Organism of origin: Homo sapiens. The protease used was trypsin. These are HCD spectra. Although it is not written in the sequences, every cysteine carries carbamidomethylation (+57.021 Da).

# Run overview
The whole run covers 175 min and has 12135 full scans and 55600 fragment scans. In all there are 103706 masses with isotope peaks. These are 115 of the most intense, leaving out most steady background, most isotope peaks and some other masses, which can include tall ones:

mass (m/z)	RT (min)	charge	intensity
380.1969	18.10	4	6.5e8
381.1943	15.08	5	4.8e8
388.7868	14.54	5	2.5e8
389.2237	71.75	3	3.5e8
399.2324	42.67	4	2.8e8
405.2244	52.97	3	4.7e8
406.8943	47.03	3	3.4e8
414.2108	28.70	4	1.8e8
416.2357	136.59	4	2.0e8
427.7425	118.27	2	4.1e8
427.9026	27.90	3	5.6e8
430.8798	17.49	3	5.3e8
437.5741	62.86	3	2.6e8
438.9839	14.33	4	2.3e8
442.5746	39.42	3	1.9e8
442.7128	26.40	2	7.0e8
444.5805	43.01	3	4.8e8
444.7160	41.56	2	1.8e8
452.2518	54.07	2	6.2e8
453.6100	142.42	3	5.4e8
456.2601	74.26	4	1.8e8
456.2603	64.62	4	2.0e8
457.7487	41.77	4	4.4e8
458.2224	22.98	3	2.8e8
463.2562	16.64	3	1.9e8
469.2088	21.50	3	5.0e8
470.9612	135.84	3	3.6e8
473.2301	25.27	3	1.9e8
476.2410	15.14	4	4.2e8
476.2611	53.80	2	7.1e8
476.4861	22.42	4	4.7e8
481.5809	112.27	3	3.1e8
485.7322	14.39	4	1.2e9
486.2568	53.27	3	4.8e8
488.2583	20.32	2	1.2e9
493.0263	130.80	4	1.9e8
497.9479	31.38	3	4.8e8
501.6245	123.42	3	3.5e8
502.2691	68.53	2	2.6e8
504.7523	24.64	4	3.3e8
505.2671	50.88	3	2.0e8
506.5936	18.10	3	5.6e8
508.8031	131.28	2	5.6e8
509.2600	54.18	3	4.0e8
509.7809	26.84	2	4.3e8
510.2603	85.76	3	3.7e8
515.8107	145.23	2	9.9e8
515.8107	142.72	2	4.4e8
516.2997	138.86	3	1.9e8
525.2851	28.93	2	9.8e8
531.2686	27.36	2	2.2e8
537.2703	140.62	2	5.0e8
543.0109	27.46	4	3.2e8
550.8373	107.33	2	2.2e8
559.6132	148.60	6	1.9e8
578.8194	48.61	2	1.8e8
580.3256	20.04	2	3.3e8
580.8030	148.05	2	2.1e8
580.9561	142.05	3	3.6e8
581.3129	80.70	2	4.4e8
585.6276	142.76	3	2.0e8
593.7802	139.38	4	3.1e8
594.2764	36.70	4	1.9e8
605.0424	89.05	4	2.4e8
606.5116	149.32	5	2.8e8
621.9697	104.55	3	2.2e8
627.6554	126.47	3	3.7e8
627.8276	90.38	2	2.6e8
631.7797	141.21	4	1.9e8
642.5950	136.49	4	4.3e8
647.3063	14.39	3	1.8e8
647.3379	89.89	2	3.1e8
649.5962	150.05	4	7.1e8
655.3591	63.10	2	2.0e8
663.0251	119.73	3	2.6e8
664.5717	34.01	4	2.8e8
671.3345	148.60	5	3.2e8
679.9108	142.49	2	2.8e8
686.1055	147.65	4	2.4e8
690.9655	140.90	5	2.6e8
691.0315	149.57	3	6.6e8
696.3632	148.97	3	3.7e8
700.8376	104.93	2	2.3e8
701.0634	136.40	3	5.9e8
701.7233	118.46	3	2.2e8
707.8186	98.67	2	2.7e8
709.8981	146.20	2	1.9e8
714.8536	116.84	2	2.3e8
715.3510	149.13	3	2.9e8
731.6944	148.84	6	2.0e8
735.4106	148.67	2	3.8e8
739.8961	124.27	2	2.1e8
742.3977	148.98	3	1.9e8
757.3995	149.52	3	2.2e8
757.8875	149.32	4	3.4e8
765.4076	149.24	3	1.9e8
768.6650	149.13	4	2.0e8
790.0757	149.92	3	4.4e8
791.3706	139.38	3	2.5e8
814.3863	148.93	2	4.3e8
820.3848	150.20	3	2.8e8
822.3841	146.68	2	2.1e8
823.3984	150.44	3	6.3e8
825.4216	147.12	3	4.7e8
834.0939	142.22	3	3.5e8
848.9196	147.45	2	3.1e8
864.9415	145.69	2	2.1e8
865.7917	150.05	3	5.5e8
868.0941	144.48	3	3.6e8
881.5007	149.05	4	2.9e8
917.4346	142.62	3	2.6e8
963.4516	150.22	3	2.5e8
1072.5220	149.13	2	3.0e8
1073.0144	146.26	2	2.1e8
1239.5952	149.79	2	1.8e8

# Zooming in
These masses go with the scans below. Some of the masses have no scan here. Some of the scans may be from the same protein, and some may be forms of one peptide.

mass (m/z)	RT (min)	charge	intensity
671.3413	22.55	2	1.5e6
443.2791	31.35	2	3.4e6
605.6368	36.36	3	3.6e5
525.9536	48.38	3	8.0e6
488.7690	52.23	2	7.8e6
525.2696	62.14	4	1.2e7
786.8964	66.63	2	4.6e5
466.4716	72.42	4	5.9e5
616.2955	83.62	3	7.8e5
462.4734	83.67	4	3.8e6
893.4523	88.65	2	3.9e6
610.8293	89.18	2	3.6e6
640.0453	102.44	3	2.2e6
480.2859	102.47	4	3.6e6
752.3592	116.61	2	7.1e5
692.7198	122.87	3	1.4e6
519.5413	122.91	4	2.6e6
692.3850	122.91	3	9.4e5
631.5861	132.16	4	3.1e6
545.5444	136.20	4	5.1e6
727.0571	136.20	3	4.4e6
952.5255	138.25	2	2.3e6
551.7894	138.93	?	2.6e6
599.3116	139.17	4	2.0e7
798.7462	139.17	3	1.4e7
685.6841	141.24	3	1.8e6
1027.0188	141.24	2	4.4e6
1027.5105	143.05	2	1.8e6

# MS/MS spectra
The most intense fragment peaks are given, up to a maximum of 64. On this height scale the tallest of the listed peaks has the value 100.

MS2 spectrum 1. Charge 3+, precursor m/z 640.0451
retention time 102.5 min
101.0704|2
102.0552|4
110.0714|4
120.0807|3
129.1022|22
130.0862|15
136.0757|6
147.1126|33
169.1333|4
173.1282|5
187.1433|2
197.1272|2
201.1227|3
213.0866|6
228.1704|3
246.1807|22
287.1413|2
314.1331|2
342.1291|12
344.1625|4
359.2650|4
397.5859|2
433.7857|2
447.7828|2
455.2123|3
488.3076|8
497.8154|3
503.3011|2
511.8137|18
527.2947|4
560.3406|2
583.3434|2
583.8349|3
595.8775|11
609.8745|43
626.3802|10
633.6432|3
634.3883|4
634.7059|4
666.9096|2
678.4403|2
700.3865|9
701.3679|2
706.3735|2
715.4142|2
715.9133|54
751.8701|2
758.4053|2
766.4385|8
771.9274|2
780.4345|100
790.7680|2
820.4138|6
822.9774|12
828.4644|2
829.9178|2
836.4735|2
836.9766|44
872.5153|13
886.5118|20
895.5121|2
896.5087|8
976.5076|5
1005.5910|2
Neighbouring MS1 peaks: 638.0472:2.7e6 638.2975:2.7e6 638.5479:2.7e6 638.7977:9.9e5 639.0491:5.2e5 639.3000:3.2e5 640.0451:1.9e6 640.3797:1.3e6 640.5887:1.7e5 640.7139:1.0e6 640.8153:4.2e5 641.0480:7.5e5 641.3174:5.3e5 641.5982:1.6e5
Match: RIRVGLQAQPVPDEIVK - almost certain
Protein: Ankyrin-3 (ANK3, Q12955)
Assigned peaks:
mz,ion
147.1126,y1
246.1807,y2
359.2650,y3
488.3076,y4
700.3865,y6
896.5087,y8
447.7828,b8(2+)
511.8137,b9(2+)
560.3406,b10(2+)
609.8745,b11(2+)
715.9133,b13(2+)
780.4345,b14(2+)
836.9766,b15(2+)
886.5118,b16(2+)
129.1022,y1-18
130.0862,y1-17
228.1704,y2-18
872.5153,y16-18(2+)
678.4403,b6-17
1005.5910,b9-17
503.3011,b9-17(2+)
771.9274,b14-17(2+)
828.4644,b15-17(2+)
169.1333,int. PV-28
197.1272,int. PV
213.0866,int. PD
342.1291,int. PDE
455.2123,int. PDEI
101.0704,imm Q
102.0552,imm E

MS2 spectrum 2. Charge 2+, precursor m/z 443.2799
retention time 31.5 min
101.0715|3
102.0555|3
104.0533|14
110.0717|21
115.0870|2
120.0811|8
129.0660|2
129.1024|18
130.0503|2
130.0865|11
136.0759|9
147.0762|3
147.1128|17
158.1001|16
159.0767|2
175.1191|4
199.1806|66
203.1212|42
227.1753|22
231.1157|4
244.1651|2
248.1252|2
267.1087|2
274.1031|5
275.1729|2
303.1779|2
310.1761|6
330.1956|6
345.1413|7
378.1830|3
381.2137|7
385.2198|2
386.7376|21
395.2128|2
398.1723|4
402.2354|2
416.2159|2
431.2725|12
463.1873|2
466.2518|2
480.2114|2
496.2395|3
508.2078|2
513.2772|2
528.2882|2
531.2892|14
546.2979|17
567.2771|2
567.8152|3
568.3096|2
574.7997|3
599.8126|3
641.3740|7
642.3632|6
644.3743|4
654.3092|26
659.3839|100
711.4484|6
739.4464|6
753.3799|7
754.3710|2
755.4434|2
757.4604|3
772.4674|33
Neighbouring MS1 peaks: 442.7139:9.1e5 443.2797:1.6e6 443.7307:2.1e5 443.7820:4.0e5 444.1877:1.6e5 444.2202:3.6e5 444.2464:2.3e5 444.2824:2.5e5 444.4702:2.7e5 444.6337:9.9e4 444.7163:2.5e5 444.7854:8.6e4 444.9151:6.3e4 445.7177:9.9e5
Match: LLLDRGAK - almost certain
Protein: Ankyrin-3 (ANK3, Q12955)
Assigned peaks:
mz,ion
147.1128,y1
275.1729,y3
431.2725,y4
546.2979,y5
659.3839,y6
330.1956,y6(2+)
772.4674,y7
386.7376,y7(2+)
227.1753,b2
739.4464,b7
129.1024,y1-18
130.0865,y1-17
528.2882,y5-18
641.3740,y6-18
642.3632,y6-17
755.4434,y7-17
199.1806,a2
711.4484,a7
101.0715,int. GA-28
129.0660,int. GA
385.2198,int. LDR
Looks chimeric with: MVSADAYK/2 at m/z 442.71, with b2 231.1157, y2 310.1761, y3 381.2137, y4 496.2395, y5 567.2771, y6 654.3092, y7 753.3799

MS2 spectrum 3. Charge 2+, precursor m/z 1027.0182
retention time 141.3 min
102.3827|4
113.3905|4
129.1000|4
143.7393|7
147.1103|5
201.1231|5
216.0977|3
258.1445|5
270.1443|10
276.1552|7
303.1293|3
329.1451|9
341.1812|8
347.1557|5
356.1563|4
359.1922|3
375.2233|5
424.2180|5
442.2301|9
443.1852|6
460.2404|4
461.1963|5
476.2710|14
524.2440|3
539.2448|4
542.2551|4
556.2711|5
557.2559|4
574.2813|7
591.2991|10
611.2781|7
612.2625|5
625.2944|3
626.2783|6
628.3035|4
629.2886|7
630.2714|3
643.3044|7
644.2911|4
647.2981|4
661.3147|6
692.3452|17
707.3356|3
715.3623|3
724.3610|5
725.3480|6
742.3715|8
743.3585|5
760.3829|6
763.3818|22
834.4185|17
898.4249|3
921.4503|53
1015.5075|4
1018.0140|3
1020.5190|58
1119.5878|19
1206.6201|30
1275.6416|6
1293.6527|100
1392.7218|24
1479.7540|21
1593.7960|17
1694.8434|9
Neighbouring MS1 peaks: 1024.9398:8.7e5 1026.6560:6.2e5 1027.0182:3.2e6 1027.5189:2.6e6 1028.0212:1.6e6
Match: ISSATNSVSSVVSAATDTVEK - almost certain
Protein: Ankyrin-3 (ANK3, Q12955)
Assigned peaks:
mz,ion
147.1103,y1
276.1552,y2
375.2233,y3
476.2710,y4
591.2991,y5
692.3452,y6
763.3818,y7
834.4185,y8
921.4503,y9
1020.5190,y10
1119.5878,y11
1206.6201,y12
1293.6527,y13
1392.7218,y14
1479.7540,y15
1593.7960,y16
1694.8434,y17
201.1231,b2
359.1922,b4
460.2404,b5
574.2813,b6
661.3147,b7
760.3829,b8
258.1445,y2-18
1275.6416,y13-18
270.1443,b3-18
341.1812,b4-18
442.2301,b5-18
556.2711,b6-18
557.2559,b6-17
643.3044,b7-18
644.2911,b7-17
742.3715,b8-18
743.3585,b8-17
1015.5075,b11-18
1018.0140,parent-18(2+)
216.0977,int. TN
303.1293,int. TNS
347.1557,int. SSAT

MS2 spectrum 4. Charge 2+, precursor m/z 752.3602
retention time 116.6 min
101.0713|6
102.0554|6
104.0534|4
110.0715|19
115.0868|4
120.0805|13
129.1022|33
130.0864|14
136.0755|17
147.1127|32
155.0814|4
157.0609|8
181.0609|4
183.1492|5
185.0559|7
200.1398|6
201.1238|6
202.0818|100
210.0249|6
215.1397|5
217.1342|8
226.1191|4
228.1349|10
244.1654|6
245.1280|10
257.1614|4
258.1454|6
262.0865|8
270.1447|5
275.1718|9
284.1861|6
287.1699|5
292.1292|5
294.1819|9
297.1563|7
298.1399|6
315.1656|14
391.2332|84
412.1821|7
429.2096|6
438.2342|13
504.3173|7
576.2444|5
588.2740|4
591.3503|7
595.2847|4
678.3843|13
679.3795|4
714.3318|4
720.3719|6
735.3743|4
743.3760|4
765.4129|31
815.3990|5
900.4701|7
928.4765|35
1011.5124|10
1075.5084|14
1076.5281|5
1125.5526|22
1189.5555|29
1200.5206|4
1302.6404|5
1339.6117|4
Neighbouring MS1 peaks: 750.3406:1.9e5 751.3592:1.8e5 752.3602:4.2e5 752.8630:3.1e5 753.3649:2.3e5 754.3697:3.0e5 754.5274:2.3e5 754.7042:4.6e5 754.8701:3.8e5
Match: SNINM(ox)YSSSLPFK - almost certain
Protein: Ankyrin-3 (ANK3, Q12955)
Assigned peaks:
mz,ion
147.1127,y1
294.1819,y2
391.2332,y3
504.3173,y4
591.3503,y5
678.3843,y6
765.4129,y7
928.4765,y8
1075.5084,y9
1189.5555,y10
595.2847,y10(2+)
1302.6404,y11
202.0818,b2
315.1656,b3
429.2096,b4
576.2444,b5
129.1022,y1-18
130.0864,y1-17
1011.5124,y9-64
1125.5526,y10-64
185.0559,b2-17
297.1563,b3-18
298.1399,b3-17
412.1821,b4-17
287.1699,a3
200.1398,int. NI-28
201.1238,int. SL
217.1342,int. PF-28
228.1349,int. NI
245.1280,int. PF
262.0865,int. NM(ox)
104.0534,imm M
120.0805,imm F
136.0755,imm Y

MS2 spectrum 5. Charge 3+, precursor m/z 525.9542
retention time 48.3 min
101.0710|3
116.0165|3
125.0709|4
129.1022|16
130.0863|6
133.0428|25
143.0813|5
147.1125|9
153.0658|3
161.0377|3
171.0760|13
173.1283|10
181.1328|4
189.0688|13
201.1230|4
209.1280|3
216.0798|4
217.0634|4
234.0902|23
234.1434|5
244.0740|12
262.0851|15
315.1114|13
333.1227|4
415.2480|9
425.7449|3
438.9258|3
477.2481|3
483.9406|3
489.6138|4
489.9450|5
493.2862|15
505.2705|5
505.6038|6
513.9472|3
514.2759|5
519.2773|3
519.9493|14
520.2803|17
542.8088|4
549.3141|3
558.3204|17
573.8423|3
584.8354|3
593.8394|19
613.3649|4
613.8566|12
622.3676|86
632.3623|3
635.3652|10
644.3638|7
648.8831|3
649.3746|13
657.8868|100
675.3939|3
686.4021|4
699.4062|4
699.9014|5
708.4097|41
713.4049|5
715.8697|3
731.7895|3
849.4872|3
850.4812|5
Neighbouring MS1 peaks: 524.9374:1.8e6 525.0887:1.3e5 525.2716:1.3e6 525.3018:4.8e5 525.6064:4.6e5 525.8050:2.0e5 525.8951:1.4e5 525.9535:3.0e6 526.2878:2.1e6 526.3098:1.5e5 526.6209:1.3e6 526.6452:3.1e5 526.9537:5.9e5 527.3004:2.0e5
Match: CTAPTRITCRLVK - almost certain
Protein: Ankyrin-3 (ANK3, Q12955)
Assigned peaks:
mz,ion
147.1125,y1
675.3939,y5
573.8423,y9(2+)
622.3676,y10(2+)
415.2480,y10(3+)
657.8868,y11(2+)
438.9258,y11(3+)
708.4097,y12(2+)
262.0851,b2
333.1227,b3
129.1022,y1-18
130.0863,y1-17
613.3649,y10-18(2+)
613.8566,y10-17(2+)
648.8831,y11-18(2+)
649.3746,y11-17(2+)
699.4062,y12-18(2+)
699.9014,y12-17(2+)
244.0740,b2-18
315.1114,b3-18
133.0428,a1
234.0902,a2
519.9493,parent-18(3+)
520.2803,parent-17(3+)

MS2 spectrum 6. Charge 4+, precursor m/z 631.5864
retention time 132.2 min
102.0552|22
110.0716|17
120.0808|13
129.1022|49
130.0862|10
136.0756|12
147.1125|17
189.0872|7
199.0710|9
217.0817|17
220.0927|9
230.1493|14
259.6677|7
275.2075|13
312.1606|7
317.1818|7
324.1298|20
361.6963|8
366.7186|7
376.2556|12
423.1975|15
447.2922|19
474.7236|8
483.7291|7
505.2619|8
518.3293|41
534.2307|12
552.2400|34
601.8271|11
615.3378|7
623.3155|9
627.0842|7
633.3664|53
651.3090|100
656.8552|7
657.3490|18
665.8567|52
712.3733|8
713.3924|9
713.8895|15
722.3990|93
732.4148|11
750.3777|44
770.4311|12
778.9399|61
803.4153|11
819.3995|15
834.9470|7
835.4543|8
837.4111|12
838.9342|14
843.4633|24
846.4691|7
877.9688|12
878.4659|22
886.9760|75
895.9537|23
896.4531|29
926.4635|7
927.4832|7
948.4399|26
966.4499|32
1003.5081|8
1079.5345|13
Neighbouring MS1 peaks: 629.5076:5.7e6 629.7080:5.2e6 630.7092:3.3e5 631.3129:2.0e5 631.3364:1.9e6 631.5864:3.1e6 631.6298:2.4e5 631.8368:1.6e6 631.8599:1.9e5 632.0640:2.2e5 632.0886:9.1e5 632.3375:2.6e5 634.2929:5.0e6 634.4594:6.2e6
Match: EGHVEVVSELLQREANVDAATKK as its M+1 isotope - almost certain
Protein: Ankyrin-3 (ANK3, Q12955)
Assigned peaks:
mz,ion
147.1125,y1
275.2075,y2
376.2556,y3
447.2922,y4
518.3293,y5
259.6677,y5(2+)
317.1818,y6(2+)
366.7186,y7(2+)
846.4691,y8
601.8271,y11(2+)
665.8567,y12(2+)
722.3990,y13(2+)
778.9399,y14(2+)
843.4633,y15(2+)
886.9760,y16(2+)
324.1298,b3
423.1975,b4
552.2400,b5
651.3090,b6
750.3777,b7
837.4111,b8
966.4499,b9
483.7291,b9(2+)
1079.5345,b10
803.4153,b14(2+)
838.9342,b15(2+)
895.9537,b16(2+)
129.1022,y1-18
130.0862,y1-17
656.8552,y12-18(2+)
657.3490,y12-17(2+)
713.3924,y13-18(2+)
713.8895,y13-17(2+)
770.4311,y14-17(2+)
834.9470,y15-17(2+)
877.9688,y16-18(2+)
878.4659,y16-17(2+)
534.2307,b5-18
819.3995,b8-18
948.4399,b9-18
474.7236,b9-18(2+)
102.0552,a1
623.3155,a6
627.0842,parent-17(4+)
189.0872,int. SE-28
199.0710,int. SE-18
217.0817,int. SE
230.1493,int. TK
110.0716,imm H
835.4543,y15-17(2+) 13C
896.4531,b16(2+) 13C

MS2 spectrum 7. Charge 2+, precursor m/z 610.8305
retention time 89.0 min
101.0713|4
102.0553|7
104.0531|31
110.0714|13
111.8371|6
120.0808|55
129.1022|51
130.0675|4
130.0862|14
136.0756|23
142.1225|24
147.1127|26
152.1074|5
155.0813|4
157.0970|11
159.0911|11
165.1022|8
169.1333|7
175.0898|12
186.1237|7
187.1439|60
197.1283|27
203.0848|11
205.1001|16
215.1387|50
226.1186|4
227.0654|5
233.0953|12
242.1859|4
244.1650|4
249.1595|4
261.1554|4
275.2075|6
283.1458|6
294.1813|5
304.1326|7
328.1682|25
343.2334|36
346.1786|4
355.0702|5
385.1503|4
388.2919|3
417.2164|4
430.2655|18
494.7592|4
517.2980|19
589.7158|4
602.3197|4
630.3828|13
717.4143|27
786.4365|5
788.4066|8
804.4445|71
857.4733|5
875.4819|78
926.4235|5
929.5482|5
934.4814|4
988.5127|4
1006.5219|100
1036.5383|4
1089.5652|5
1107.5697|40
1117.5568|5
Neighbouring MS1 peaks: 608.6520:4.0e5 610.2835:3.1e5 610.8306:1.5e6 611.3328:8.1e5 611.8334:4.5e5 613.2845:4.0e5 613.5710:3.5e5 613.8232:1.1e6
Match: ITMASSLSSPVK - almost certain
Protein: Ankyrin-3 (ANK3, Q12955)
Assigned peaks:
mz,ion
147.1127,y1
343.2334,y3
430.2655,y4
517.2980,y5
630.3828,y6
717.4143,y7
804.4445,y8
875.4819,y9
1006.5219,y10
1107.5697,y11
215.1387,b2
346.1786,b3
417.2164,b4
129.1022,y1-18
130.0862,y1-17
786.4365,y8-18
857.4733,y9-18
988.5127,y10-18
494.7592,y10-18(2+)
1089.5652,y11-18
197.1283,b2-18
328.1682,b3-18
187.1439,a2
602.3197,parent-17(2+)
175.0898,int. MA-28
203.0848,int. MA
205.1001,int. TM-28
233.0953,int. TM
304.1326,int. TMA
104.0531,imm M

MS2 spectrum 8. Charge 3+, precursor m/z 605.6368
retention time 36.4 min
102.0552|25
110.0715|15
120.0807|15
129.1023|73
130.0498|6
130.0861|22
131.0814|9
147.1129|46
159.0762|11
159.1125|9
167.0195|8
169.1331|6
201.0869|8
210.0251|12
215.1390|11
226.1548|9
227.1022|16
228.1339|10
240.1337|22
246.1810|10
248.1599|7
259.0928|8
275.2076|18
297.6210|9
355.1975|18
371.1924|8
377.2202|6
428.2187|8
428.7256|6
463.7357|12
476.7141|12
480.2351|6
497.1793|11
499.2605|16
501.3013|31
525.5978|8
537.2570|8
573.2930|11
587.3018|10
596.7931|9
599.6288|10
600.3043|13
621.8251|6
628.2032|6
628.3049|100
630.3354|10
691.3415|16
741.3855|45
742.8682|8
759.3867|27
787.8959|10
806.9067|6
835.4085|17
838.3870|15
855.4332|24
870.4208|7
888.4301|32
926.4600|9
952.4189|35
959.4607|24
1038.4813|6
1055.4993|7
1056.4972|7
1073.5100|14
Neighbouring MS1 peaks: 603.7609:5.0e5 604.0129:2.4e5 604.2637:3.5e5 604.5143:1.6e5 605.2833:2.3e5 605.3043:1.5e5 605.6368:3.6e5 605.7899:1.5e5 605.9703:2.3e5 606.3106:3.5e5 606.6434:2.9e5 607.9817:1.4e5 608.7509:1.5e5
Match: NRDLEINAEEEPEKK as its M+1 isotope - almost certain
Protein: Ankyrin-3 (ANK3, Q12955)
Assigned peaks:
mz,ion
147.1129,y1
275.2076,y2
501.3013,y4
630.3354,y5
759.3867,y6
888.4301,y7
959.4607,y8
480.2351,y8(2+)
1073.5100,y9
537.2570,y9(2+)
499.2605,b4
628.3049,b5
741.3855,b6
371.1924,b6(2+)
855.4332,b7
428.2187,b7(2+)
926.4600,b8
463.7357,b8(2+)
1055.4993,b9
129.1023,y1-18
130.0861,y1-17
870.4208,y7-18
1056.4972,y9-17
1038.4813,b9-17
600.3043,a5
599.6288,parent-17(3+)
201.0869,int. AE
227.1022,int. EP
228.1339,int. IN
259.0928,int. EE
355.1975,int. PEK
102.0552,imm E

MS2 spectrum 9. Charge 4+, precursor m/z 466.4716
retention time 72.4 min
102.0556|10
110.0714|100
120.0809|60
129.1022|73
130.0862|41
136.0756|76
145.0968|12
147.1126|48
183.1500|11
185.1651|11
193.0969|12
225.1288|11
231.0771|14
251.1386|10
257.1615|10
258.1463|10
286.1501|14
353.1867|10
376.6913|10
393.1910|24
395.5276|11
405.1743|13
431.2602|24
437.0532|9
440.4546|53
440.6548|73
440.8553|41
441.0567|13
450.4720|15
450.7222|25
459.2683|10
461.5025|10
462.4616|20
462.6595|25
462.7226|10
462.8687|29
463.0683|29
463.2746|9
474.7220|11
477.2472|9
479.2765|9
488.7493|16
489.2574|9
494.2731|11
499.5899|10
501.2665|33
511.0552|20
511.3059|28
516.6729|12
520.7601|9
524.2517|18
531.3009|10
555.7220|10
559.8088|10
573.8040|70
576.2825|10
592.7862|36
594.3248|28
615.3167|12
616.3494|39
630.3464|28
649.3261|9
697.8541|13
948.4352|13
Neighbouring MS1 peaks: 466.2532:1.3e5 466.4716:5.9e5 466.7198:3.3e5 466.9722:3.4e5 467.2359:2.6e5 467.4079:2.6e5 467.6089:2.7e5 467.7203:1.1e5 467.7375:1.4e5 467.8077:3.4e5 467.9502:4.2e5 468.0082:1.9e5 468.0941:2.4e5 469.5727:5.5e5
Match: M(ox)GYTPLHVGCHYGNIK - almost certain
Protein: Ankyrin-3 (ANK3, Q12955)
Assigned peaks:
mz,ion
147.1126,y1
431.2602,y4
594.3248,y5
948.4352,y8
474.7220,y8(2+)
524.2517,y9(2+)
592.7862,y10(2+)
395.5276,y10(3+)
649.3261,y11(2+)
697.8541,y12(2+)
129.1022,y1-18
130.0862,y1-17
405.1743,b4-64
615.3167,b6-64
450.4720,parent-64(4+)
110.0714,imm H
136.0756,imm Y
450.7222,parent-64(4+) 13C

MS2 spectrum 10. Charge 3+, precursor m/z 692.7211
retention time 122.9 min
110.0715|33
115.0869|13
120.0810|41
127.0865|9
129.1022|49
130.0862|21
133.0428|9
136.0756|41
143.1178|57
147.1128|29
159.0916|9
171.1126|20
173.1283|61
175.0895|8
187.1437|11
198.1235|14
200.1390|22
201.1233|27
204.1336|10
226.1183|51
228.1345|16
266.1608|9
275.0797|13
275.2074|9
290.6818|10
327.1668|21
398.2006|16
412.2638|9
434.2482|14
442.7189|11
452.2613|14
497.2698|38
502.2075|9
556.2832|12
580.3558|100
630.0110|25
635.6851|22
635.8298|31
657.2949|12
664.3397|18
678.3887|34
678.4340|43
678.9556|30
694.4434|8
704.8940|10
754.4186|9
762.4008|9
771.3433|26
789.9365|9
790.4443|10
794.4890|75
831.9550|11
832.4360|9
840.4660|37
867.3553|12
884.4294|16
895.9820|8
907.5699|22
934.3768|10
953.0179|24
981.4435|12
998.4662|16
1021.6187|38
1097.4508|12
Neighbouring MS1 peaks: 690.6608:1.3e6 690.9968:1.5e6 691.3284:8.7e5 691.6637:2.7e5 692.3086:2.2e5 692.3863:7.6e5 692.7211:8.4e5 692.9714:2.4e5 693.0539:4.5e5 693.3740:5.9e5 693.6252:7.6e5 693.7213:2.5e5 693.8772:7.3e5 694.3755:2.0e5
Match: GLPQTAVCNLNITLPAHKK as its M+1 isotope - almost certain
Protein: Ankyrin-3 (ANK3, Q12955)
Assigned peaks:
mz,ion
147.1128,y1
275.2074,y2
412.2638,y3
580.3558,y5
290.6818,y5(2+)
794.4890,y7
907.5699,y8
1021.6187,y9
704.8940,y12(2+)
754.4186,y13(2+)
789.9365,y14(2+)
840.4660,y15(2+)
953.0179,y17(2+)
635.6851,y17(3+)
171.1126,b2
497.2698,b5
129.1022,y1-18
130.0862,y1-17
198.1235,y3-17(2+)
831.9550,y15-17(2+)
895.9820,y16-17(2+)
143.1178,a2
200.1390,int. NL-28
226.1183,int. PQ
228.1345,int. NL
266.1608,int. HK
275.0797,int. CN
327.1668,int. PQT
398.2006,int. PQTA
434.2482,int. PAHK
502.2075,int. CNLN
110.0715,imm H
133.0428,imm C(cam)
790.4443,y14(2+) 13C

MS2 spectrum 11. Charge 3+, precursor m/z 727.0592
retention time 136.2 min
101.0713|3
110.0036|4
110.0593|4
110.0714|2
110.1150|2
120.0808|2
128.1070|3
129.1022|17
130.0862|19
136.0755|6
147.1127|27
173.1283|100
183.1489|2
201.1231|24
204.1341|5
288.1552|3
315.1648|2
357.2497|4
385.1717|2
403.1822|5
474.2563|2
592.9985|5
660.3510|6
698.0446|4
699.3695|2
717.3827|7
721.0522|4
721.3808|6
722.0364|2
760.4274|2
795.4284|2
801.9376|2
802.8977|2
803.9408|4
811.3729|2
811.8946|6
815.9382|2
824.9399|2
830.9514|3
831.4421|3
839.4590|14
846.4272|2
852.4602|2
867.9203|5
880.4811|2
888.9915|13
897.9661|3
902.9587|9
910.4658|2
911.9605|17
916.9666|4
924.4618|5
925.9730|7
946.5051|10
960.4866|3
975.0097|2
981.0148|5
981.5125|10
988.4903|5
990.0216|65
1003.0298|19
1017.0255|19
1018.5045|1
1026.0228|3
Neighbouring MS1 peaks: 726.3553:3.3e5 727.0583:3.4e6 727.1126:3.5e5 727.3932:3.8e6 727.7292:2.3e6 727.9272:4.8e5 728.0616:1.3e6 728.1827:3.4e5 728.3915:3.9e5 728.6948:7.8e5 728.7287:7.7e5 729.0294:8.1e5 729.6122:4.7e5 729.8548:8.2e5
Match: SISDVASPIRSFRTMSSPIK - almost certain
Protein: Ankyrin-3 (ANK3, Q12955)
Assigned peaks:
mz,ion
147.1127,y1
357.2497,y3
760.4274,y13(2+)
803.9408,y14(2+)
839.4590,y15(2+)
888.9915,y16(2+)
946.5051,y17(2+)
990.0216,y18(2+)
660.3510,y18(3+)
698.0446,y19(3+)
201.1231,b2
288.1552,b3
403.1822,b4
911.9605,b17(2+)
960.4866,b18(2+)
1017.0255,b19(2+)
129.1022,y1-18
130.0862,y1-17
795.4284,y14-17(2+)
830.9514,y15-17(2+)
880.4811,y16-17(2+)
981.0148,y18-18(2+)
981.5125,y18-17(2+)
385.1717,b4-18
902.9587,b17-18(2+)
173.1283,a2
721.0522,parent-18(3+)
721.3808,parent-17(3+)
120.0808,imm F

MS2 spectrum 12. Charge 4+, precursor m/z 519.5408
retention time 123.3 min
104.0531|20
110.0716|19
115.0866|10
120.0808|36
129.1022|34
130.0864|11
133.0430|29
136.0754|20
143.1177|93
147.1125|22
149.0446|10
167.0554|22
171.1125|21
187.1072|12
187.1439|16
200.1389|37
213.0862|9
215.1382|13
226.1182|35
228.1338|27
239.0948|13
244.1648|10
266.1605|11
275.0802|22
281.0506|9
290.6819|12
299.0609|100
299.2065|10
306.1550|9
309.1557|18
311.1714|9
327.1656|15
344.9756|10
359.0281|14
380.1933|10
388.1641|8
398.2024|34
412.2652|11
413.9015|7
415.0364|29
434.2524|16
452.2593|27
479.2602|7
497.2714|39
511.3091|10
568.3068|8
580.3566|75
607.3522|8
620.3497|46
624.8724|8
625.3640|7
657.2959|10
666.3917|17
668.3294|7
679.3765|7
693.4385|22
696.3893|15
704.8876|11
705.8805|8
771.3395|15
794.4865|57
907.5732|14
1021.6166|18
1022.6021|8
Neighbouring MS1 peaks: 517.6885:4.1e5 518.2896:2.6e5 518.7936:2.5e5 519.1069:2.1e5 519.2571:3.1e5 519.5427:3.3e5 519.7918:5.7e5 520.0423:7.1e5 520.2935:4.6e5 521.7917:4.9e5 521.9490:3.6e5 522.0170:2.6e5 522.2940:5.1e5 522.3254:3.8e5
Match: GLPQTAVCNLNITLPAHKK - almost certain
Protein: Ankyrin-3 (ANK3, Q12955)
Assigned peaks:
mz,ion
147.1125,y1
412.2652,y3
580.3566,y5
290.6819,y5(2+)
693.4385,y6
794.4865,y7
907.5732,y8
1021.6166,y9
511.3091,y9(2+)
624.8724,y11(2+)
704.8876,y12(2+)
171.1125,b2
497.2714,b5
568.3068,b6
129.1022,y1-18
130.0864,y1-17
479.2602,b5-18
143.1177,a2
306.1550,int. PAH
309.1557,int. PQT-18
327.1656,int. PQT
388.1641,int. CNL
398.2024,int. PQTA
434.2524,int. PAHK
110.0716,imm H
133.0430,imm C(cam)

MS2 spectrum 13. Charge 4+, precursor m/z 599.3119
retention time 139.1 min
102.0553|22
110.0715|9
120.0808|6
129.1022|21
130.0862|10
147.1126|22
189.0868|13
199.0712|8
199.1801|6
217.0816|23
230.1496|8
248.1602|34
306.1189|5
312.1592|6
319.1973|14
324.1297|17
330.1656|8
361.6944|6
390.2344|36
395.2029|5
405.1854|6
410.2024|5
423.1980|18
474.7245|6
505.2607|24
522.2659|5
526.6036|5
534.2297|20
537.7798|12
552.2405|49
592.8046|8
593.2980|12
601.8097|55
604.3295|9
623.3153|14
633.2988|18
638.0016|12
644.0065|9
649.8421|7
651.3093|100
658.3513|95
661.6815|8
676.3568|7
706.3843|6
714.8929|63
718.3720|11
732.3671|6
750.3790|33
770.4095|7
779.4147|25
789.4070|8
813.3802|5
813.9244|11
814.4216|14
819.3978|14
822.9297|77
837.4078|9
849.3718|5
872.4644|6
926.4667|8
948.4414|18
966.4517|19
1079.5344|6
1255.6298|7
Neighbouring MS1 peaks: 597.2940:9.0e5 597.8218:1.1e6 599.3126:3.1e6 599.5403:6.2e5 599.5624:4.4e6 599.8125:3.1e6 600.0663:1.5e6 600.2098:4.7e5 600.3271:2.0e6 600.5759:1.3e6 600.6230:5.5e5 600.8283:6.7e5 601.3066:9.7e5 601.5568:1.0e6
Match: EGHVEVVSELLQREANVDAATK - almost certain
Protein: Ankyrin-3 (ANK3, Q12955)
Assigned peaks:
mz,ion
147.1126,y1
248.1602,y2
319.1973,y3
390.2344,y4
505.2607,y5
604.3295,y6
718.3720,y7
789.4070,y8
537.7798,y10(2+)
601.8097,y11(2+)
658.3513,y12(2+)
714.8929,y13(2+)
779.4147,y14(2+)
822.9297,y15(2+)
872.4644,y16(2+)
324.1297,b3
423.1980,b4
552.2405,b5
651.3093,b6
750.3790,b7
837.4078,b8
966.4517,b9
1079.5344,b10
129.1022,y1-18
130.0862,y1-17
230.1496,y2-18
592.8046,y11-18(2+)
593.2980,y11-17(2+)
649.8421,y12-17(2+)
706.3843,y13-17(2+)
770.4095,y14-18(2+)
813.9244,y15-18(2+)
814.4216,y15-17(2+)
306.1189,b3-18
405.1854,b4-18
534.2297,b5-18
633.2988,b6-18
732.3671,b7-18
819.3978,b8-18
410.2024,b8-18(2+)
948.4414,b9-18
474.7245,b9-18(2+)
102.0553,a1
395.2029,a4
623.3153,a6
189.0868,int. SE-28
199.0712,int. SE-18
217.0816,int. SE
330.1656,int. SEL
110.0715,imm H

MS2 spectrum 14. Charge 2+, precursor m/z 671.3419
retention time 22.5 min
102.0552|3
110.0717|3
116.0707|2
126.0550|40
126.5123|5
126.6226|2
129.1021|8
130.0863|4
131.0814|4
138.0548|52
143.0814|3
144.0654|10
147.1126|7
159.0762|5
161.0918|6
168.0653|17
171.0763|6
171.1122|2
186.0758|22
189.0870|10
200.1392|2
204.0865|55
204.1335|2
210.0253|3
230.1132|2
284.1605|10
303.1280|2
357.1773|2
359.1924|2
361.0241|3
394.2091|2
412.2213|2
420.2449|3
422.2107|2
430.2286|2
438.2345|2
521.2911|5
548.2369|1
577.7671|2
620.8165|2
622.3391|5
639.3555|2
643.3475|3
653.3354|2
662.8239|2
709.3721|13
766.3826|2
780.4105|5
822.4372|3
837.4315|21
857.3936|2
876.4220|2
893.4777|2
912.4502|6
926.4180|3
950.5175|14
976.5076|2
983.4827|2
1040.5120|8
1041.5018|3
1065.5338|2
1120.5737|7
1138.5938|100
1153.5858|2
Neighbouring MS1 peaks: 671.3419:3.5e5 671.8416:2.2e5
Match: STLGASTTSSVK with O-linked sugar of composition HexNAc1 (+203.079 Da) (unlocalised) - highly likely
Protein: Ankyrin-3 (ANK3, Q12955)
Assigned peaks:
mz,ion
147.1126,y1
420.2449,y4
521.2911,y5
622.3391,y6
709.3721,y7
780.4105,y8
837.4315,y9
950.5175,y10
189.0870,b2
359.1924,b4
430.2286,b5
129.1021,y1-18
130.0863,y1-17
171.0763,b2-18
284.1605,b3-18
412.2213,b5-18
161.0918,a2
138.0548,oxonium HexNAc fragment
144.0654,oxonium HexNAc fragment
168.0653,oxonium HexNAc-2H2O
186.0758,oxonium HexNAc-H2O
204.0865,oxonium HexNAc
1138.5938,Y0
131.0814,int. AS-28
159.0762,int. AS
171.1122,int. LG

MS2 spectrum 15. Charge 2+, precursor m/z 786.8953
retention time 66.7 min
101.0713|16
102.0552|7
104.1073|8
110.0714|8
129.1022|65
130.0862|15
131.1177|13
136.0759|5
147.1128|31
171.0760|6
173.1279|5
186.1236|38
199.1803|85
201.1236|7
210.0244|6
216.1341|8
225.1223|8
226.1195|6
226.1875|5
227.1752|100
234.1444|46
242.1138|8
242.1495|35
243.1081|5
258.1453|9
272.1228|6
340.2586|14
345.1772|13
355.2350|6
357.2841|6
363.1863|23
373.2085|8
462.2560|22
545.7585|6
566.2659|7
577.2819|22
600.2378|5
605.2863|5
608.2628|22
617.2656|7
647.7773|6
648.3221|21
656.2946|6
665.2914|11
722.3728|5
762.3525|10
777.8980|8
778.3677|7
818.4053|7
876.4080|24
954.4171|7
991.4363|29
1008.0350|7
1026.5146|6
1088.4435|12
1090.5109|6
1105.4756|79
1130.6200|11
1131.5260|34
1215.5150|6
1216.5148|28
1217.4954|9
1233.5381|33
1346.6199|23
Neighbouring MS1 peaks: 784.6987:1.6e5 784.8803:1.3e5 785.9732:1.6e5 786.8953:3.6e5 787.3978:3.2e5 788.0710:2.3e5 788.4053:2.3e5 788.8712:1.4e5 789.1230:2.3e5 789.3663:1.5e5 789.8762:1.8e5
Match: LLLQNDNNADVESK - almost certain
Protein: Ankyrin-3 (ANK3, Q12955)
Assigned peaks:
mz,ion
147.1128,y1
234.1444,y2
363.1863,y3
462.2560,y4
577.2819,y5
648.3221,y6
762.3525,y7
876.4080,y8
991.4363,y9
1105.4756,y10
1233.5381,y11
617.2656,y11(2+)
1346.6199,y12
227.1752,b2
340.2586,b3
129.1022,y1-18
130.0862,y1-17
216.1341,y2-18
345.1772,y3-18
1088.4435,y10-17
1215.5150,y11-18
1216.5148,y11-17
608.2628,y11-18(2+)
665.2914,y12-17(2+)
199.1803,a2
777.8980,parent-18(2+)
242.1495,int. LQ
243.1081,int. QN
355.2350,int. LLQ
101.0713,imm Q
102.0552,imm E

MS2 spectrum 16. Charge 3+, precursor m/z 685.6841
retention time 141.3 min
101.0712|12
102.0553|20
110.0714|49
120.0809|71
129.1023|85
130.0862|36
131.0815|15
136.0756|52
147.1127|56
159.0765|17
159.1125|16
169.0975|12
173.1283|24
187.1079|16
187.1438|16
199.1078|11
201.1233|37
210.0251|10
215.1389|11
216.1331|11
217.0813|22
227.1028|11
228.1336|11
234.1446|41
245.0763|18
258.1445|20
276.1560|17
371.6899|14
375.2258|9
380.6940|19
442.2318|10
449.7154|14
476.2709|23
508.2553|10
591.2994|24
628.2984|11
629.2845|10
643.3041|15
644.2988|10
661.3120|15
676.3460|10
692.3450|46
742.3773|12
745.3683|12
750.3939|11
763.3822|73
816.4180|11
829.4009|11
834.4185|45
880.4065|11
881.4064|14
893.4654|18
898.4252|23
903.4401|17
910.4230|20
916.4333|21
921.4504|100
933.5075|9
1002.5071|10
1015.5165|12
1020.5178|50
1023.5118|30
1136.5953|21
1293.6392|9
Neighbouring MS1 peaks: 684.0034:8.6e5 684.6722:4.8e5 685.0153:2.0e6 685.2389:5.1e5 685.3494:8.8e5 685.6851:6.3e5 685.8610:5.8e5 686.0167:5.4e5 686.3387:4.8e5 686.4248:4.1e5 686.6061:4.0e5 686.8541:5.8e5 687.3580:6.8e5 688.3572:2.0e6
Match: ISSATNSVSSVVSAATDTVEK as its M+2 isotope - almost certain
Protein: Ankyrin-3 (ANK3, Q12955)
Assigned peaks:
mz,ion
147.1127,y1
276.1560,y2
375.2258,y3
476.2709,y4
591.2994,y5
692.3450,y6
763.3822,y7
834.4185,y8
921.4504,y9
1020.5178,y10
201.1233,b2
661.3120,b7
129.1023,y1-18
130.0862,y1-17
258.1445,y2-18
745.3683,y7-18
903.4401,y9-18
1002.5071,y10-18
442.2318,b5-18
643.3041,b7-18
742.3773,b8-18
829.4009,b9-18
916.4333,b10-18
173.1283,a2
131.0815,int. SA-28
159.0765,int. SA
159.1125,int. SV-28
169.0975,int. SV-18
187.1079,int. SV
217.0813,int. TD
102.0553,imm E

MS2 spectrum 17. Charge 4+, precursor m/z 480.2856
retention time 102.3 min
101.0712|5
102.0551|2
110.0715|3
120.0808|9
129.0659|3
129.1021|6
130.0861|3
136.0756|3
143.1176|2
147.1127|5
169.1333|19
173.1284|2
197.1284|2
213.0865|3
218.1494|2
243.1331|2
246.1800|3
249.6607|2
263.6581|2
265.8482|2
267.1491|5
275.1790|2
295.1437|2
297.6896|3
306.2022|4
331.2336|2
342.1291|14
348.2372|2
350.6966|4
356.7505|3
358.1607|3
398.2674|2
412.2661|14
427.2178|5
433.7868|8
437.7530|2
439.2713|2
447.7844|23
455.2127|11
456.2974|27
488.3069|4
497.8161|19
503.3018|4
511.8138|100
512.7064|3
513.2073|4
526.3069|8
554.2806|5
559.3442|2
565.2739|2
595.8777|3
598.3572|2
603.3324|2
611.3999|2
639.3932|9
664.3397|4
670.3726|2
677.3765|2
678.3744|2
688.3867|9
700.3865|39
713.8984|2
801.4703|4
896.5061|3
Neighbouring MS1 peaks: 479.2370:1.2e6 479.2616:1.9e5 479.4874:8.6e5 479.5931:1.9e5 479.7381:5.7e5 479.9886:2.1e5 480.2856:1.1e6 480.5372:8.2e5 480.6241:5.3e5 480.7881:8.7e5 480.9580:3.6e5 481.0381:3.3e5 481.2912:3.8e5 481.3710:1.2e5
The same neutral mass as scan 1, at another charge and at about the same time. The peaks in common include scan 1's b8(2+), b9(2+), y1, y2, y4, y6 and y8.
Match: RIRVGLQAQPVPDEIVK - almost certain
Protein: Ankyrin-3 (ANK3, Q12955)
Assigned peaks:
mz,ion
147.1127,y1
246.1800,y2
488.3069,y4
603.3324,y5
700.3865,y6
350.6966,y6(2+)
896.5061,y8
348.2372,b6(2+)
412.2661,b7(2+)
275.1790,b7(3+)
447.7844,b8(2+)
511.8138,b9(2+)
439.2713,b12(3+)
129.1021,y1-18
130.0861,y1-17
688.3867,y13-18(2+)
503.3018,b9-17(2+)
169.1333,int. PV-28
197.1284,int. PV
213.0865,int. PD
243.1331,int. EI
342.1291,int. PDE
358.1607,int. DEI
455.2127,int. PDEI
554.2806,int. PDEIV
101.0712,imm Q
102.0551,imm E

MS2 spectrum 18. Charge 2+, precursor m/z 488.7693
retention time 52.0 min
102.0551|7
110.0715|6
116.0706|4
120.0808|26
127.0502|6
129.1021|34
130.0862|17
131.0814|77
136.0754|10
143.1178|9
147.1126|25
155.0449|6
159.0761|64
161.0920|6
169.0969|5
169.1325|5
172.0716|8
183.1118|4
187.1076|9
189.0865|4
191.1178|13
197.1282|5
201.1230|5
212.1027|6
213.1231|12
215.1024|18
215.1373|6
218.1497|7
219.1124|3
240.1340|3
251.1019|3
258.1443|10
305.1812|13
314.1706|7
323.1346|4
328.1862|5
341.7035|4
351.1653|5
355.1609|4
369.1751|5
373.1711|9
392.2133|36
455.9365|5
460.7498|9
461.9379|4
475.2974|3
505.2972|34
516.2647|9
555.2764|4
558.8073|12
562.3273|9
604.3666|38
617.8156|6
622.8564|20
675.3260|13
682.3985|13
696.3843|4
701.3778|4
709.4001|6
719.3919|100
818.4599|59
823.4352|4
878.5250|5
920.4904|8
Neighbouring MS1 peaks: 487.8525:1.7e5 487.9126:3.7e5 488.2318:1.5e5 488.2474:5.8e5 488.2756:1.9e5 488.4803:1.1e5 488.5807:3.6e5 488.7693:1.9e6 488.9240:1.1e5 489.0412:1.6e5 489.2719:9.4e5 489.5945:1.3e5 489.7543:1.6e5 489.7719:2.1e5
Match: SAVDVISSAK - almost certain
Protein: Ankyrin-3 (ANK3, Q12955)
Assigned peaks:
mz,ion
147.1126,y1
218.1497,y2
305.1812,y3
392.2133,y4
505.2972,y5
604.3666,y6
719.3919,y7
818.4599,y8
159.0761,b2
258.1443,b3
373.1711,b4
129.1021,y1-18
130.0862,y1-17
201.1230,y2-17
701.3778,y7-18
240.1340,b3-18
355.1609,b4-18
131.0814,a2
187.1076,int. VD-28
215.1024,int. VD
314.1706,int. VDV
328.1862,int. DVI
Looks chimeric with: GNEIEPNFSATRK/3 at m/z 488.25, with b2 172.0716, y4 475.2974, y5 562.3273, y6 709.4001, y7 823.4352, y8 920.4904

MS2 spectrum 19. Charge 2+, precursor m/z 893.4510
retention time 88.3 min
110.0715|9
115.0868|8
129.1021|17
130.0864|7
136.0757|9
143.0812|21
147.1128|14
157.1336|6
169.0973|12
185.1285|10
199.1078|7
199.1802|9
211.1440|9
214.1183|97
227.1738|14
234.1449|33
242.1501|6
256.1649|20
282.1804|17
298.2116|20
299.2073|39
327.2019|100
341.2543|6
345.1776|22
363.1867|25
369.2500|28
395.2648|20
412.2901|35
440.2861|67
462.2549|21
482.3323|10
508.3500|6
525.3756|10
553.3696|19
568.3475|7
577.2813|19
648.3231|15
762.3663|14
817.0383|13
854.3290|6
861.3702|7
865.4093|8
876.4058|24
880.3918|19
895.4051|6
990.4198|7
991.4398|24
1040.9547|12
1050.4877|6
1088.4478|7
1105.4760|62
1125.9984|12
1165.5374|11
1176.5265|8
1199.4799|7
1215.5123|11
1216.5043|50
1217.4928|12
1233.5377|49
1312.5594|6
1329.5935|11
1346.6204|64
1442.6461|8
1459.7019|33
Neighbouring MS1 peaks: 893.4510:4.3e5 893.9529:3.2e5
Relative to scan 15, this peptide measures about 213.11 Da heavier. The peaks in common include that scan's y5, y6, y7, y8, y9, y10, y11 and y12. Shifted by that mass: that scan's b2 to 440.2861 (b5 here), b3 to 553.3696 (b6 here).
Match: AAALLLQNDNNADVESK - almost certain
Protein: Ankyrin-3 (ANK3, Q12955)
Assigned peaks:
mz,ion
147.1128,y1
234.1449,y2
363.1867,y3
462.2549,y4
577.2813,y5
648.3231,y6
762.3663,y7
876.4058,y8
991.4398,y9
1105.4760,y10
1233.5377,y11
1346.6204,y12
1459.7019,y13
143.0812,b2
214.1183,b3
327.2019,b4
440.2861,b5
553.3696,b6
129.1021,y1-18
130.0864,y1-17
345.1776,y3-18
1088.4478,y10-17
1215.5123,y11-18
1216.5043,y11-17
1329.5935,y12-17
115.0868,a2
299.2073,a4
412.2901,a5
525.3756,a6
157.1336,int. AL-28
185.1285,int. AL
199.1802,int. LL-28
227.1738,int. LL
242.1501,int. LQ
256.1649,int. AAL
298.2116,int. ALL
369.2500,int. AALL

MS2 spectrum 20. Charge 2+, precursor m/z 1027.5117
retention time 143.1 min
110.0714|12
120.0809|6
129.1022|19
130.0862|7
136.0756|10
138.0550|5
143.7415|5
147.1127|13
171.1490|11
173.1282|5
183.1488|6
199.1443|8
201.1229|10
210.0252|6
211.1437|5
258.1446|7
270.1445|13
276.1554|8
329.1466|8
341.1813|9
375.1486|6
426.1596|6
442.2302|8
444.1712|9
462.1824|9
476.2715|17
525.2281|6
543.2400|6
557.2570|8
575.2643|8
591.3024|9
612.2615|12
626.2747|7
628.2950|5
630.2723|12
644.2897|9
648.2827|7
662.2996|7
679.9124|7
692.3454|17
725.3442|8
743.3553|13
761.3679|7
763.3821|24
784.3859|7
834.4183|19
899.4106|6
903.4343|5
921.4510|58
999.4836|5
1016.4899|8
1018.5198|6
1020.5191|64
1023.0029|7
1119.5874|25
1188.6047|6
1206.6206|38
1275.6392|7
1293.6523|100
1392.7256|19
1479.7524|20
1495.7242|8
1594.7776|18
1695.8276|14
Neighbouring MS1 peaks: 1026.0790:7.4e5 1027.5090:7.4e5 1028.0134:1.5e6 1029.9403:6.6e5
Compared with scan 3, this peptide measures about 0.99 Da heavier. Shared peaks include scan 3's y8, y9, y10, y11, y12, y13, y14 and y15. Shifted by that mass: that scan's b6 to 575.2643, b7 to 662.2996, b8 to 761.3679, y16 to 1594.7776, y17 to 1695.8276.
Match: ISSATN(deam)SVSSVVSAATDTVEK - almost certain
Protein: Ankyrin-3 (ANK3, Q12955)
Assigned peaks:
mz,ion
147.1127,y1
276.1554,y2
476.2715,y4
591.3024,y5
692.3454,y6
763.3821,y7
834.4183,y8
921.4510,y9
1020.5191,y10
1119.5874,y11
1206.6206,y12
1293.6523,y13
1392.7256,y14
1479.7524,y15
1594.7776,y16
1695.8276,y17
201.1229,b2
575.2643,b6
662.2996,b7
761.3679,b8
129.1022,y1-18
130.0862,y1-17
258.1446,y2-18
903.4343,y9-18
1188.6047,y12-18
1275.6392,y13-18
270.1445,b3-18
341.1813,b4-18
442.2302,b5-18
557.2570,b6-18
644.2897,b7-18
743.3553,b8-18
1016.4899,b11-18
173.1282,a2
171.1490,int. VV-28
199.1443,int. VV
375.1486,int. SATN(deam)

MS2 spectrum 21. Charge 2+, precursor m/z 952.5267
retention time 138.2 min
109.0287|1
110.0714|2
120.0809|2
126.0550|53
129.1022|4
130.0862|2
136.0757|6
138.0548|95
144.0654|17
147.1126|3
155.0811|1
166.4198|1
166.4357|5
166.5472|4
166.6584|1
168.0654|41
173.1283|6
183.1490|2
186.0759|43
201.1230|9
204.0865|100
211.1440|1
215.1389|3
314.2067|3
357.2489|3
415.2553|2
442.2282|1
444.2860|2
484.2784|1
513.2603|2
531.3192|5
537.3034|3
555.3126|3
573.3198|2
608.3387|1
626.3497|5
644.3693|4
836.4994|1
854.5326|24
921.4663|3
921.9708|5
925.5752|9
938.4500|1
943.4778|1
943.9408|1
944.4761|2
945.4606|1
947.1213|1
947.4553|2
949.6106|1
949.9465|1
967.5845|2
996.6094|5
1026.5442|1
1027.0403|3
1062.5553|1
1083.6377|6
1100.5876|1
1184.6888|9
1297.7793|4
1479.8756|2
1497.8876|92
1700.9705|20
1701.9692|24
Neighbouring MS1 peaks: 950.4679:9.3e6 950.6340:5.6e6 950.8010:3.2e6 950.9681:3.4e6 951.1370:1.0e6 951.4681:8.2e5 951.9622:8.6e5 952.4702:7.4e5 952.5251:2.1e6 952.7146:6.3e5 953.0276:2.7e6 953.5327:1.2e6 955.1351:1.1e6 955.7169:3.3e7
Match: SIITSAAPLISSPLK and O-linked sugar of composition HexNAc2 (+406.159 Da), position not fixed by the fragments - highly likely
Protein: Ankyrin-3 (ANK3, Q12955)
Assigned peaks:
mz,ion
147.1126,y1
357.2489,y3
444.2860,y4
531.3192,y5
854.5326,y8
925.5752,y9
996.6094,y10
1083.6377,y11
1184.6888,y12
1297.7793,y13
201.1230,b2
314.2067,b3
415.2553,b4
573.3198,b6
644.3693,b7
967.5845,b10
129.1022,y1-18
130.0862,y1-17
484.2784,b5-18
555.3126,b6-18
626.3497,b7-18
836.4994,b9-18
173.1283,a2
138.0548,oxonium HexNAc fragment
144.0654,oxonium HexNAc fragment
168.0654,oxonium HexNAc-2H2O
186.0759,oxonium HexNAc-H2O
204.0865,oxonium HexNAc
1497.8876,Y0
1700.9705,Y1
183.1490,int. PL-28
211.1440,int. PL
215.1389,int. IT
1701.9692,Y1 13C

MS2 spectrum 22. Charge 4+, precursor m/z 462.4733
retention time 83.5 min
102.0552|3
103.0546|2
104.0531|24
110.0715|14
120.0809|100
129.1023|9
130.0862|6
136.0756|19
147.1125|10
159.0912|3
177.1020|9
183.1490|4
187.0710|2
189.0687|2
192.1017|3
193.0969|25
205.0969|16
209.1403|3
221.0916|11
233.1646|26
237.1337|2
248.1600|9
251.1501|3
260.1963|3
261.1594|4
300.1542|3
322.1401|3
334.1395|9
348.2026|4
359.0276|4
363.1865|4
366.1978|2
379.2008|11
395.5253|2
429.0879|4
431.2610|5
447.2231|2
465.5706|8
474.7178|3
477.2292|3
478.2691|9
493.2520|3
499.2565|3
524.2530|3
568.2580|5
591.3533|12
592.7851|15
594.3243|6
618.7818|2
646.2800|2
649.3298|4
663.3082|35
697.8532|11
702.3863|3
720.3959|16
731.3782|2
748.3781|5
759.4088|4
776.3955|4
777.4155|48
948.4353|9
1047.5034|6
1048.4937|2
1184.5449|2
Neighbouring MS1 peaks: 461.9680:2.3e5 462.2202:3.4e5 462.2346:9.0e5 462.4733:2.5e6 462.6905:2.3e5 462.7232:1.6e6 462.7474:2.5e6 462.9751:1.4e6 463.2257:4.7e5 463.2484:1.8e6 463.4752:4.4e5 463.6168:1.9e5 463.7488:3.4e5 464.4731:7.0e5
Relative to scan 9, this peptide measures about 15.99 Da lighter. The peaks in common include that scan's y5, y8, y8(2+), y9(2+), y10(2+), y10(3+), y11(2+) and y12(2+).
Match: MGYTPLHVGCHYGNIK - almost certain
Protein: Ankyrin-3 (ANK3, Q12955)
Assigned peaks:
mz,ion
147.1125,y1
260.1963,y2
431.2610,y4
594.3243,y5
731.3782,y6
366.1978,y6(2+)
948.4353,y8
474.7178,y8(2+)
1047.5034,y9
524.2530,y9(2+)
592.7851,y10(2+)
395.5253,y10(3+)
649.3298,y11(2+)
697.8532,y12(2+)
465.5706,y12(3+)
748.3781,y13(2+)
499.2565,y13(3+)
189.0687,b2
129.1023,y1-18
130.0862,y1-17
322.1401,int. GYT
348.2026,int. PLH
104.0531,imm M
110.0715,imm H
136.0756,imm Y
Looks chimeric with: FGELVMTK/2 at m/z 462.75, with b2 205.0969, y2 248.1600, b3 334.1395, y3 379.2008, b4 447.2231, y4 478.2691, y5 591.3533, y6 720.3959, y7 777.4155

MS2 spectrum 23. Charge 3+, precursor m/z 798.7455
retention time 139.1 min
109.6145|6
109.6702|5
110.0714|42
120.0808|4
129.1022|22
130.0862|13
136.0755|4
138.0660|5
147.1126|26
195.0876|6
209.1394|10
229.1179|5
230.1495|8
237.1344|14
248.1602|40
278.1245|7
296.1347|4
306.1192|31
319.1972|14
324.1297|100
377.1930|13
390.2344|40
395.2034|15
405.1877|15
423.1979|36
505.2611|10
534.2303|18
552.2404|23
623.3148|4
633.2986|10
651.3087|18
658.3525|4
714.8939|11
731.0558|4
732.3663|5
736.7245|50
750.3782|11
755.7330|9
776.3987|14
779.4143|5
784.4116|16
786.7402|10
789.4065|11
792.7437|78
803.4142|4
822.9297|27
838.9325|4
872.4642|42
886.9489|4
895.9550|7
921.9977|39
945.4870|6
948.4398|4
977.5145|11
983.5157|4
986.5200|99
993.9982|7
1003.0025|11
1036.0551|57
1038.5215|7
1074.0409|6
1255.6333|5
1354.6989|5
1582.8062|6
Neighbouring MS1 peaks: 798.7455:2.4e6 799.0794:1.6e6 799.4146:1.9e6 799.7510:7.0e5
Same neutral mass as scan 13, at another charge and at about the same time. Recurring here: scan 13's y4, y5, y8, y12(2+), y13(2+), y14(2+), y15(2+) and y16(2+).
Match: EGHVEVVSELLQREANVDAATK - almost certain
Protein: Ankyrin-3 (ANK3, Q12955)
Assigned peaks:
mz,ion
147.1126,y1
248.1602,y2
319.1972,y3
390.2344,y4
505.2611,y5
789.4065,y8
658.3525,y12(2+)
714.8939,y13(2+)
779.4143,y14(2+)
822.9297,y15(2+)
872.4642,y16(2+)
921.9977,y17(2+)
986.5200,y18(2+)
1036.0551,y19(2+)
736.7245,y20(3+)
755.7330,y21(3+)
324.1297,b3
423.1979,b4
552.2404,b5
651.3087,b6
750.3782,b7
803.4142,b14(2+)
838.9325,b15(2+)
895.9550,b16(2+)
945.4870,b17(2+)
1003.0025,b18(2+)
1038.5215,b19(2+)
1074.0409,b20(2+)
129.1022,y1-18
130.0862,y1-17
230.1495,y2-18
977.5145,y18-18(2+)
306.1192,b3-18
405.1877,b4-18
534.2303,b5-18
633.2986,b6-18
732.3663,b7-18
948.4398,b9-18
886.9489,b16-18(2+)
993.9982,b18-18(2+)
296.1347,a3
395.2034,a4
623.3148,a6
792.7437,parent-18(3+)
195.0876,int. GH
209.1394,int. HV-28
229.1179,int. VE
237.1344,int. HV
110.0714,imm H

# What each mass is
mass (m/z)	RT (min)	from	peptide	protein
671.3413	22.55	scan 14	STLGASTTSSVK and O-linked sugar of composition HexNAc1 (+203.079 Da), position not fixed by the fragments	ANK3
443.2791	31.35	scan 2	LLLDRGAK	ANK3
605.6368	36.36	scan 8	NRDLEINAEEEPEKK as its M+1 isotope	ANK3
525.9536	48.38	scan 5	CTAPTRITCRLVK	ANK3
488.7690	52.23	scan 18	SAVDVISSAK	ANK3
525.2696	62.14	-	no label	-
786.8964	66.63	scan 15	LLLQNDNNADVESK	ANK3
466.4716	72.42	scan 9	M(ox)GYTPLHVGCHYGNIK	ANK3
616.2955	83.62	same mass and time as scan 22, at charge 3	MGYTPLHVGCHYGNIK	ANK3
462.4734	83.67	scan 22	MGYTPLHVGCHYGNIK	ANK3
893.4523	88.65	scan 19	AAALLLQNDNNADVESK	ANK3
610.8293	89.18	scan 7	ITMASSLSSPVK	ANK3
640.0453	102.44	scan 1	RIRVGLQAQPVPDEIVK	ANK3
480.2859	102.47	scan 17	RIRVGLQAQPVPDEIVK	ANK3
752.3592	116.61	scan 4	SNINM(ox)YSSSLPFK	ANK3
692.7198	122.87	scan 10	GLPQTAVCNLNITLPAHKK as its M+1 isotope	ANK3
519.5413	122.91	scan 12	GLPQTAVCNLNITLPAHKK	ANK3
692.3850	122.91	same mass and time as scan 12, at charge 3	GLPQTAVCNLNITLPAHKK	ANK3
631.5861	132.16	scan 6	EGHVEVVSELLQREANVDAATKK as its M+1 isotope	ANK3
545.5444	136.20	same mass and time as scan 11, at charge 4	SISDVASPIRSFRTMSSPIK	ANK3
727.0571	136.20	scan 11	SISDVASPIRSFRTMSSPIK	ANK3
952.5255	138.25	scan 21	SIITSAAPLISSPLK with O-linked sugar of composition HexNAc2 (+406.159 Da) (unlocalised)	ANK3
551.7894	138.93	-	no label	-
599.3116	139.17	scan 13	EGHVEVVSELLQREANVDAATK	ANK3
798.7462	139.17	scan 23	EGHVEVVSELLQREANVDAATK	ANK3
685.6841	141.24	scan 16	ISSATNSVSSVVSAATDTVEK as its M+2 isotope	ANK3
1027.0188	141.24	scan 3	ISSATNSVSSVVSAATDTVEK	ANK3
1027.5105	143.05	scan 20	ISSATN(deam)SVSSVVSAATDTVEK	ANK3

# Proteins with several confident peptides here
- Scans 1, 2, 3, 4, 5, 6, 7, 8, 9, 10, 11, 12, 13, 14, 15, 16, 17, 18, 19, 20, 21, 22 and 23: 17 peptides of Ankyrin-3 (ANK3, Q12955). These scans cover residues 11-25, 84-106, 217-233, 286-293, 729-744, 1014-1026, 1174-1190, 1423-1441, 1551-1582, 1649-1676, 1684-1705 and 1745-1765 of its 4377 residues.